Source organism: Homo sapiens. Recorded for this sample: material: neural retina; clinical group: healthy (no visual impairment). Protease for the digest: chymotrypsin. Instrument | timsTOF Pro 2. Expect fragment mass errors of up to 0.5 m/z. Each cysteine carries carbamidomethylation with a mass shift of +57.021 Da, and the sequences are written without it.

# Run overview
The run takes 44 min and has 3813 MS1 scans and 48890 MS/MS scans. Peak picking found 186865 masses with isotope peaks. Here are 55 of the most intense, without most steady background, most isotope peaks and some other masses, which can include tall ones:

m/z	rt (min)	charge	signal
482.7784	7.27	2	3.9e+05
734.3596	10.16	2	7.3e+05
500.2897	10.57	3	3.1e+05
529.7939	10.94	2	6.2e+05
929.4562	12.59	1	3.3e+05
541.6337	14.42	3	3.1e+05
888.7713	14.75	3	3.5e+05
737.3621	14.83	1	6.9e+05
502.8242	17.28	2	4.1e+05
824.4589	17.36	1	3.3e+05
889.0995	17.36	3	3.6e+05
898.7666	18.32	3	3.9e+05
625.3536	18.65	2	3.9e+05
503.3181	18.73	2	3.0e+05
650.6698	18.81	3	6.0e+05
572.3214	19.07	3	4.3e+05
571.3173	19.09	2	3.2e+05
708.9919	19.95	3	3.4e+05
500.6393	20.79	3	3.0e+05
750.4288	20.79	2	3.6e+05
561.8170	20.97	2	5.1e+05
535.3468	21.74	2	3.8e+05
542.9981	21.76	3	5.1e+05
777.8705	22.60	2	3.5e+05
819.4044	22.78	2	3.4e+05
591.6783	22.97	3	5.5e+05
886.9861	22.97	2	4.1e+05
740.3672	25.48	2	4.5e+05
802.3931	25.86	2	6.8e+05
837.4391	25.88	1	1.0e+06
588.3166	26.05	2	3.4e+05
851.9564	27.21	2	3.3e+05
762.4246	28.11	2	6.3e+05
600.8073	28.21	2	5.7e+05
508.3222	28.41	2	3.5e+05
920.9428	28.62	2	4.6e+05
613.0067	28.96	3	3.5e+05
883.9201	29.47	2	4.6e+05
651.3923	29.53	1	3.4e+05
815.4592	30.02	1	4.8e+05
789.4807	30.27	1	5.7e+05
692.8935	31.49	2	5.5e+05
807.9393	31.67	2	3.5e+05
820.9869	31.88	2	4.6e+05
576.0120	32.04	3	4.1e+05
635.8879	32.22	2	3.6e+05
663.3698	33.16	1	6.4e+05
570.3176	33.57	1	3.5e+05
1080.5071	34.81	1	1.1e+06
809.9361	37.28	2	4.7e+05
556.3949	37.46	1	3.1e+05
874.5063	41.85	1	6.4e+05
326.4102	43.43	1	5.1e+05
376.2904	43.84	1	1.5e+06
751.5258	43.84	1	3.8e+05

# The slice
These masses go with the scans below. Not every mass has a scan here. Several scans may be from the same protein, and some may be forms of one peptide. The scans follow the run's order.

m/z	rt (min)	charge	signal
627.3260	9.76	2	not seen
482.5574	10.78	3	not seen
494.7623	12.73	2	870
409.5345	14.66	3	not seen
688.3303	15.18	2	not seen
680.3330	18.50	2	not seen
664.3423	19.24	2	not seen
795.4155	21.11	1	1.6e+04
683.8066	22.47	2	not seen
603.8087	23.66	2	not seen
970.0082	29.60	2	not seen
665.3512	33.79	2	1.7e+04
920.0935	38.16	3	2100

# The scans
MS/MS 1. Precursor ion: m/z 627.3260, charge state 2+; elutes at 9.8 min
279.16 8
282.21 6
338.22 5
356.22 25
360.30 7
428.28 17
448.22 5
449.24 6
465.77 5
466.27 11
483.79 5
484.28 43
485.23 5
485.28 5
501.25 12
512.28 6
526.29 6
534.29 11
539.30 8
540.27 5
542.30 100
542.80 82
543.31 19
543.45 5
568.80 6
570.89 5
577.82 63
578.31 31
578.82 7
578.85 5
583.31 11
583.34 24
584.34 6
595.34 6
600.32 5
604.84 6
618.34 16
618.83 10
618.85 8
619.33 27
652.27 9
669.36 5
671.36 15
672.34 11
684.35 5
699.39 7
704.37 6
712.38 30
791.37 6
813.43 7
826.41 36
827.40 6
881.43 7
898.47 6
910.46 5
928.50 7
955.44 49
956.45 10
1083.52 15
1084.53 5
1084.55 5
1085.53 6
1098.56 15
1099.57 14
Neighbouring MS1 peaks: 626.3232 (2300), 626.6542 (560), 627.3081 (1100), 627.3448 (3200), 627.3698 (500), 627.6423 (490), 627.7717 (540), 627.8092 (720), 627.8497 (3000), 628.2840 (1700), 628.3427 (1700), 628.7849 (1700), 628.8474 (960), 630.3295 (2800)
Peaks accounted for: 356.22: y3; 484.28: y4; 583.34: y5; 712.38: y6; 826.41: y7; 955.44: y8; 1083.52: y9; 577.82: y10^2+; 428.28: b4; 542.30: b5; 671.36: b6; 898.47: b8; 1098.56: b10; 338.22: y3-H2O; 466.27: y4-H2O; 282.21: b3-NH3; 881.43: b8-NH3; 618.34: p-H2O^2+; 485.23: y4 isotope; 584.34: y5 isotope; 827.40: y7 isotope; 956.45: y8 isotope; 1084.53: y9 isotope
Top hit: VAKENEVQSLH
ID confidence: almost certain, 99%
Protein: Kinectin (KTN1, Q86UP2)

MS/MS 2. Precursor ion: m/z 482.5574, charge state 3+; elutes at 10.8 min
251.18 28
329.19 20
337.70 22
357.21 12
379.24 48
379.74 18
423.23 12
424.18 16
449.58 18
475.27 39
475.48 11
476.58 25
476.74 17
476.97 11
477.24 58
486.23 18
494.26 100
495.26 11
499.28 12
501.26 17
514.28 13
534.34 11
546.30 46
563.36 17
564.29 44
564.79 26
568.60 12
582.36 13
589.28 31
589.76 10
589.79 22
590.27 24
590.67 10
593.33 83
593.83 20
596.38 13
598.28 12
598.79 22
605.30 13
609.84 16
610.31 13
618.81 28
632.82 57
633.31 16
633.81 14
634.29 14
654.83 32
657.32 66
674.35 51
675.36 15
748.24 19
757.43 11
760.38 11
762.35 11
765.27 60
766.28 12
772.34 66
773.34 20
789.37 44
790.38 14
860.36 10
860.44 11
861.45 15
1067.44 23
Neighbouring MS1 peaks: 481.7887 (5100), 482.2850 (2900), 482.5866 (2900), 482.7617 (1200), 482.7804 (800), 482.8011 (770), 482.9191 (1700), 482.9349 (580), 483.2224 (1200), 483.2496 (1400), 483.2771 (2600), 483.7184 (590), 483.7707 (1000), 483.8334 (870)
Peaks accounted for: 475.27: y3; 546.30: y4; 674.35: y5; 337.70: y5^2+; 789.37: y6; 1067.44: y8; 534.34: y8^2+; 598.28: y9^2+; 654.83: y10^2+; 251.18: b2; 379.24: b3; 494.26: b4; 657.32: b5; 772.34: b6; 486.23: b8^2+; 564.29: b9^2+; 632.82: b10^2+; 495.26: b4 isotope; 675.36: y5 isotope; 773.34: b6 isotope; 790.38: y6 isotope
Top hit: HLQDYDQARHY
ID confidence: almost certain, 99%
Protein: Tetratricopeptide repeat protein 9C (TTC9C, Q8N5M4)

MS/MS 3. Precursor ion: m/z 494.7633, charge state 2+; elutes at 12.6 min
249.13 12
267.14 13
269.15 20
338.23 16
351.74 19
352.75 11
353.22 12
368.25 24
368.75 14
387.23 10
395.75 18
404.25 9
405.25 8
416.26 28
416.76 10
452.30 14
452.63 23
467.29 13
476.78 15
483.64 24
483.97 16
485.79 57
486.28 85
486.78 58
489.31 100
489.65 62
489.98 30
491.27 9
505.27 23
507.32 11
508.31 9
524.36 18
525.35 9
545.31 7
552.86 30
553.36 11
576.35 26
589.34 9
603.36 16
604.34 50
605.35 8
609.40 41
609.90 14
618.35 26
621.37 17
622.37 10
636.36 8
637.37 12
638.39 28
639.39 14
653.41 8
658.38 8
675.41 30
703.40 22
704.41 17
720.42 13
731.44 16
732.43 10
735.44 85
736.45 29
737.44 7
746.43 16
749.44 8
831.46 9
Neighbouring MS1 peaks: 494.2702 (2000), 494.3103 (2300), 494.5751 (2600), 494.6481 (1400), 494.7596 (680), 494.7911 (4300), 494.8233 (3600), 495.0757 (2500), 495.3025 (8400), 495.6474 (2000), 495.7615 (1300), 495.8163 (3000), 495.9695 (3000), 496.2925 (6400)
Peaks accounted for: 269.15: y2; 368.25: y3; 505.27: y4; 618.35: y5; 746.43: y6; 621.37: b5; 720.42: b6; 353.22: b3-H2O; 467.29: b4-NH3; 603.36: b5-H2O; 703.40: b6-NH3; 485.79: p-H2O^2+
Top hit: QNKIHVSY
ID confidence: almost certain, 98%
Protein: Kinectin (KTN1, Q86UP2)

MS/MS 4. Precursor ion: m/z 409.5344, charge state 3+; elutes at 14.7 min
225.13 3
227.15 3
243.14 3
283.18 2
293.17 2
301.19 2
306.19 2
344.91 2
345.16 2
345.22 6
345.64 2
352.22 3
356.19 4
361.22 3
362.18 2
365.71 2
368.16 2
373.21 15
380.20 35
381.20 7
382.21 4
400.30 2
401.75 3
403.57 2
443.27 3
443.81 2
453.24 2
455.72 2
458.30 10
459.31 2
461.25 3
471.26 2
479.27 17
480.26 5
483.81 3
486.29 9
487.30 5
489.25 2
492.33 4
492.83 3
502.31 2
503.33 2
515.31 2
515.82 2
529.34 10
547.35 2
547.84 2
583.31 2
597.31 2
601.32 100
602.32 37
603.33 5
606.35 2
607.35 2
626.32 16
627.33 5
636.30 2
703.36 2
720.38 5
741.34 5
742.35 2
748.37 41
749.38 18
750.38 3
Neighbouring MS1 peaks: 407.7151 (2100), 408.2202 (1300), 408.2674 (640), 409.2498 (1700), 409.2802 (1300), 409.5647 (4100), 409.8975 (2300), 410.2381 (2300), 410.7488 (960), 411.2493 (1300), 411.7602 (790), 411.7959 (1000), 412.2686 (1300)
Peaks accounted for: 293.17: y2; 380.20: y3; 479.27: y4; 626.32: y5; 741.34: y6; 492.33: y8^2+; 373.21: b3; 486.29: b4; 601.32: b5; 748.37: b6; 461.25: y4-H2O; 227.15: b2-NH3; 356.19: b3-NH3; 345.22: a3; 458.30: a4; 381.20: y3 isotope; 480.26: y4 isotope; 602.32: b5 isotope; 627.33: y5 isotope; 742.35: y6 isotope; 749.38: b6 isotope
Top hit: SRELDFVSHH
ID confidence: almost certain, 99%
Protein: Nucleobindin-1 (NUCB1, Q02818)

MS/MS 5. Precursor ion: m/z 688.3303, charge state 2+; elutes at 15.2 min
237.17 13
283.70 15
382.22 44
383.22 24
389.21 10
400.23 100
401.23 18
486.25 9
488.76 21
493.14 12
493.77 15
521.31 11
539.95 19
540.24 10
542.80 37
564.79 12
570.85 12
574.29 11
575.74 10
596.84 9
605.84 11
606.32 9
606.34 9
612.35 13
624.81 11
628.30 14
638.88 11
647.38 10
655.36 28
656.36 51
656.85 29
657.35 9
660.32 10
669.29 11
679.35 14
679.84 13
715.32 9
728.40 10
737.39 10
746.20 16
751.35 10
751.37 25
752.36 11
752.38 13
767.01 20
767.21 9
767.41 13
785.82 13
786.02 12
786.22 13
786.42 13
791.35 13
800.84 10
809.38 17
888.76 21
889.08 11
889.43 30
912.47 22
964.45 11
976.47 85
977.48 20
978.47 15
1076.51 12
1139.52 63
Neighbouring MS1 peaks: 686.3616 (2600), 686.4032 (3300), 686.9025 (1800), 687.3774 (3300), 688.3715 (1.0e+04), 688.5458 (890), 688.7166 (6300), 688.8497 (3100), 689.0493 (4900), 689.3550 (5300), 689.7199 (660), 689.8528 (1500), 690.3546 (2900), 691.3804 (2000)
Peaks accounted for: 751.37: y6; 976.47: y8; 488.76: y8^2+; 1139.52: y9; 237.17: b2; 400.23: b3; 382.22: b3-H2O; 679.35: p-H2O^2+; 401.23: b3 isotope; 752.36: y6 isotope; 977.48: y8 isotope
Top hit: HVYPQPGM(ox)QRF
ID confidence: almost certain, 98%
Protein: BAG family molecular chaperone regulator 3 (BAG3, O95817)

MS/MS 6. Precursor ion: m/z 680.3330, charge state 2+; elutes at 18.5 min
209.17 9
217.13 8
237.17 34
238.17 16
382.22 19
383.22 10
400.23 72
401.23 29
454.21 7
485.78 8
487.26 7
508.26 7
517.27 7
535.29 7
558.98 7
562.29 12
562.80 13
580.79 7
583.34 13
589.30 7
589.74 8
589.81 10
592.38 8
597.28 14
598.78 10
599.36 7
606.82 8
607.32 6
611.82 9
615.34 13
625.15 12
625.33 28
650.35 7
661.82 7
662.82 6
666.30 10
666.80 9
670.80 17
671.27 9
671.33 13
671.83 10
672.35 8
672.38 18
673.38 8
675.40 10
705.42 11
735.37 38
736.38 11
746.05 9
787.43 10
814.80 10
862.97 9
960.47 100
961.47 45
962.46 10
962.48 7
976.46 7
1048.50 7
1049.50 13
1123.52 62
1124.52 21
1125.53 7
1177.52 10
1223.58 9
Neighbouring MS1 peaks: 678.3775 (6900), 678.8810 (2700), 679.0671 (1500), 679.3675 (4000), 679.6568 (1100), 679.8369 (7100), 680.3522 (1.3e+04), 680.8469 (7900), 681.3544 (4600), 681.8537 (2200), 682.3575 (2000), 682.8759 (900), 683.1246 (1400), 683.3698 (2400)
Against scan 5, the neutral mass is about 15.99 Da lighter. The peaks in common include scan 5's b2 and b3. Shifted by that mass: that scan's y6 to 735.37, y8 to 960.47, y9 to 1123.52.
Peaks accounted for: 735.37: y6; 960.47: y8; 1123.52: y9; 562.29: y9^2+; 611.82: y10^2+; 237.17: b2; 400.23: b3; 625.33: b5; 382.22: b3-H2O; 607.32: b5-H2O; 705.42: b6-NH3; 1177.52: b10-NH3; 209.17: a2; 597.28: a5; 671.33: p-H2O^2+; 736.38: y6 isotope; 961.47: y8 isotope; 1124.52: y9 isotope
Top hit: HVYPQPGMQRF
ID confidence: almost certain, 99%
Protein: BAG family molecular chaperone regulator 3 (BAG3, O95817)

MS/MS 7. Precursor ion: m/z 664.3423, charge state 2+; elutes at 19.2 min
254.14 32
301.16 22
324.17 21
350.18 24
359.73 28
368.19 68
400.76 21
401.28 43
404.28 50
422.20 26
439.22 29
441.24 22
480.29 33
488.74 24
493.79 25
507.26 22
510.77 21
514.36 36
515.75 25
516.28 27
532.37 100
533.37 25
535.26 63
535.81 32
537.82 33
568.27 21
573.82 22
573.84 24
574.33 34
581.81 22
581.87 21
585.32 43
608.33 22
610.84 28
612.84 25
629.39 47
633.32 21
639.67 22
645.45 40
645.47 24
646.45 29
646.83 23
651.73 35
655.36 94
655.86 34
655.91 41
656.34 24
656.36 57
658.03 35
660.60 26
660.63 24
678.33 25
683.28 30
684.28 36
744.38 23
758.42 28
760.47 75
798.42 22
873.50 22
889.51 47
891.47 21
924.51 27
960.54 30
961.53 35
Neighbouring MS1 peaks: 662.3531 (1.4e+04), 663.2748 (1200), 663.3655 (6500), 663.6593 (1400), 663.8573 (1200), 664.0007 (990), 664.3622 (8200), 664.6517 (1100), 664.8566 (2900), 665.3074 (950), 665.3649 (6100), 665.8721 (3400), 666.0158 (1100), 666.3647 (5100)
Peaks accounted for: 404.28: y4; 532.37: y5; 645.45: y6; 760.47: y7; 889.51: y8; 960.54: y9; 537.82: y10^2+; 254.14: b3; 368.19: b4; 439.22: b5; 568.27: b6; 683.28: b7; 924.51: b9; 350.18: b4-H2O; 422.20: b5-NH3; 655.36: p-H2O^2+; 533.37: y5 isotope
Top hit: (pyro)-QAANAEDIKSGKL
ID confidence: almost certain, 99%
Protein: Nucleobindin-1 (NUCB1, Q02818)

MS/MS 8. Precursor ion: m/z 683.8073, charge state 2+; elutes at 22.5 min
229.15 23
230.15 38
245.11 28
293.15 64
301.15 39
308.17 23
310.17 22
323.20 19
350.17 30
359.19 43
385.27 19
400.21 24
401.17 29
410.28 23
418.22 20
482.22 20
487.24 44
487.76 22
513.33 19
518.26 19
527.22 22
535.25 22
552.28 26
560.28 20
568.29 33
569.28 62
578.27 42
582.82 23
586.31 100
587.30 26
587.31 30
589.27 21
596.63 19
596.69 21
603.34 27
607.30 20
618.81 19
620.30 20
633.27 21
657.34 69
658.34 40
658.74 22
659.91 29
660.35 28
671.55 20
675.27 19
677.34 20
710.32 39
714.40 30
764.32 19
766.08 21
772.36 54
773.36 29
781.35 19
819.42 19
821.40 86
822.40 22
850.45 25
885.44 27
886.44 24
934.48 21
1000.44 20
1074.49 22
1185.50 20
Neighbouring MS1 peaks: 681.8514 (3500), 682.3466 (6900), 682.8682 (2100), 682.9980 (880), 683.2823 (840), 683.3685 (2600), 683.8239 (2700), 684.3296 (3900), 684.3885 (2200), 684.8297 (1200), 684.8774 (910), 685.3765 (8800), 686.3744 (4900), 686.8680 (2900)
Peaks accounted for: 310.17: y2; 482.22: y4; 710.32: y6; 781.35: y7; 230.15: b2; 359.19: b3; 487.24: b4; 586.31: b5; 657.34: b6; 772.36: b7; 885.44: b8; 1000.44: b9; 1185.50: b11; 293.15: y2-NH3; 350.17: y3-NH3; 578.27: y5-NH3; 764.32: y7-NH3; 568.29: b5-H2O; 569.28: b5-NH3; 587.30: b5 isotope; 773.36: b7 isotope
Top hit: TQEQVADIDGQY
ID confidence: almost certain, 99%
Protein: Catenin beta-1 (CTNNB1, P35222)

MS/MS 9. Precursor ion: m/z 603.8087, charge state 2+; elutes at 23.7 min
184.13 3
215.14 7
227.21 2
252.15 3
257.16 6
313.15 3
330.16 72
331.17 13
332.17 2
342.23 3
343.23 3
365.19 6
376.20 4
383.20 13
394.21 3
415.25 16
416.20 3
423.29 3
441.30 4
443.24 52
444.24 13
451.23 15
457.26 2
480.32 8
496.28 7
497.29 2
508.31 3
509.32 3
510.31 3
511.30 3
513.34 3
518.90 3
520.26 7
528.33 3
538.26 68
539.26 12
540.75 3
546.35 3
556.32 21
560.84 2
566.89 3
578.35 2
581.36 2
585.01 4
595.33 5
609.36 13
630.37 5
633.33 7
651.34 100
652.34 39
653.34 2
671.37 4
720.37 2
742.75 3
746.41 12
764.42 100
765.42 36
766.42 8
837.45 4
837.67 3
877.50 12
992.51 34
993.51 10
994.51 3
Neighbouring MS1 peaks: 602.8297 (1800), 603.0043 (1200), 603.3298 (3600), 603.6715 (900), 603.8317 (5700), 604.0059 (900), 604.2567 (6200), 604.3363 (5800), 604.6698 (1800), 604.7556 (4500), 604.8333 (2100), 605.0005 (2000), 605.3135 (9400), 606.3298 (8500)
Peaks accounted for: 257.16: y2; 394.21: y3; 451.23: y4; 538.26: y5; 651.34: y6; 764.42: y7; 383.20: y7^2+; 877.50: y8; 992.51: y9; 546.35: y10^2+; 215.14: b2; 330.16: b3; 443.24: b4; 556.32: b5; 376.20: y3-H2O; 520.26: y5-H2O; 633.33: y6-H2O; 746.41: y7-H2O; 415.25: a4; 528.33: a5; 444.24: b4 isotope; 539.26: y5 isotope; 652.34: y6 isotope; 765.42: y7 isotope; 993.51: y9 isotope
Top hit: DVDILISGHTH
ID confidence: almost certain, 99%
Protein: Vacuolar protein sorting-associated protein 29 (VPS29, Q9UBQ0)

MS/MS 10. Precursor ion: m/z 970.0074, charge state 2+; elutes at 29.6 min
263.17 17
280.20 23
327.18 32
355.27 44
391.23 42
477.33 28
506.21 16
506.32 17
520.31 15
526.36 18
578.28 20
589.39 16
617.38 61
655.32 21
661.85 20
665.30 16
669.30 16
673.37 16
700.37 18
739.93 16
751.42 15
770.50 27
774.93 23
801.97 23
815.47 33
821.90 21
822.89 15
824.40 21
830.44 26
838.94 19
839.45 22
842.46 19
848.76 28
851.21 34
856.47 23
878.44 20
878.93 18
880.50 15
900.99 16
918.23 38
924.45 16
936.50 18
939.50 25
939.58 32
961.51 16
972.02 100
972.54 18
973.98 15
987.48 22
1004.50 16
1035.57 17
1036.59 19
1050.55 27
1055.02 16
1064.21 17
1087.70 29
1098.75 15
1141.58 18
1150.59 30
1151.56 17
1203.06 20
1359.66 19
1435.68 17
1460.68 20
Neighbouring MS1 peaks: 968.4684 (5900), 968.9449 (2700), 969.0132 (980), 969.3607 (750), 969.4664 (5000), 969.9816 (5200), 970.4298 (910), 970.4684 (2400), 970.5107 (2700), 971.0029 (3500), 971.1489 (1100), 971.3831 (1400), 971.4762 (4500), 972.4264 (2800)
Peaks accounted for: 936.50: y7; 1035.57: y8; 1150.59: y9; 661.85: y11^2+; 1435.68: y12; 774.93: y13^2+; 838.94: y14^2+; 263.17: b2; 391.23: b3; 617.38: b5; 1359.66: b12; 589.39: a5; 1151.56: y9 isotope
Top hit: VYQLIGDDVKVERIEY
ID confidence: highly likely, 90%
Protein: Vacuolar protein sorting-associated protein 29 (VPS29, Q9UBQ0)

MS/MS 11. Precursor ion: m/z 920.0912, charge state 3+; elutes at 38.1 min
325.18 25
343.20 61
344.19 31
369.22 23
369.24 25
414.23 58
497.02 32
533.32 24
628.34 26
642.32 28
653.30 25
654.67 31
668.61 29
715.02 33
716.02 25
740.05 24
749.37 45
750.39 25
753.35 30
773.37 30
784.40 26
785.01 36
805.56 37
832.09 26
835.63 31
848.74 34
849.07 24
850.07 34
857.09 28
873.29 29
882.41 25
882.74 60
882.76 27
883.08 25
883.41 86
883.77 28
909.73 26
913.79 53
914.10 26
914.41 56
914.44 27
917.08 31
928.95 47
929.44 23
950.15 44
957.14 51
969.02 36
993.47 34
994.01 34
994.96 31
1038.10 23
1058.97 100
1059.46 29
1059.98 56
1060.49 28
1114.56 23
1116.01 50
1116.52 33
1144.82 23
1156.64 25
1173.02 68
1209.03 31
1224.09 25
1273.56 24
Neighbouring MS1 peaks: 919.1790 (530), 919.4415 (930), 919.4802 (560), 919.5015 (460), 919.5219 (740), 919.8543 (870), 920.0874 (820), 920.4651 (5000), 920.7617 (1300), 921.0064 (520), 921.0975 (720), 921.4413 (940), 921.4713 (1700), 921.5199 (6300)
Peaks accounted for: 749.37: y13^2+; 928.95: y16^2+; 993.47: y17^2+; 1058.97: y18^2+; 1173.02: y20^2+; 848.74: y22^3+; 882.74: y23^3+; 343.20: b3; 414.23: b4; 642.32: b6; 773.37: b7; 325.18: b3-H2O; 1156.64: b21-H2O^2+; 1116.01: b20^2+ or y19^2+; 1209.03: b22^2+ or y21^2+; 914.41: p-H2O^3+
Top hit: (ac)-ATQADLMELDMAMEPDRKAAVSHW
ID confidence: about even, 40%
Protein: Catenin beta-1 (CTNNB1, P35222), if the peptide is right

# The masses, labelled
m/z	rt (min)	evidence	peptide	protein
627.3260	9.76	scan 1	VAKENEVQSLH	KTN1
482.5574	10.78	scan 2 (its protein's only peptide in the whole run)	HLQDYDQARHY	TTC9C (rests on one peptide)
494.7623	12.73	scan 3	QNKIHVSY	KTN1
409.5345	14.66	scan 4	SRELDFVSHH	NUCB1
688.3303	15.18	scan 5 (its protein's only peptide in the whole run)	HVYPQPGM(ox)QRF	BAG3 (rests on one peptide)
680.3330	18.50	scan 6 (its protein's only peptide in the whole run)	HVYPQPGMQRF	BAG3 (rests on one peptide)
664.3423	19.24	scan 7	(pyro)-QAANAEDIKSGKL	NUCB1
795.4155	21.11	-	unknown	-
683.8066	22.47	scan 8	TQEQVADIDGQY	CTNNB1
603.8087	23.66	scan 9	DVDILISGHTH	VPS29
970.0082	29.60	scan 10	VYQLIGDDVKVERIEY	VPS29
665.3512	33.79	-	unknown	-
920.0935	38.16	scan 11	(ac)-ATQADLMELDMAMEPDRKAAVSHW (only a guess)	CTNNB1, if the peptide is right

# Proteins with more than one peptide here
- Scans 1 and 3: 2 peptides of Kinectin (KTN1, Q86UP2). These scans cover residues 391-398 and 523-533 of its 1357 residues.
- Scans 4 and 7: 2 peptides of Nucleobindin-1 (NUCB1, Q02818). These scans cover residues 73-95 of its 461 residues.
- Scans 9 and 10: 2 peptides of Vacuolar protein sorting-associated protein 29 (VPS29, Q9UBQ0). These scans cover residues 107-117 and 164-179 of its 182 residues.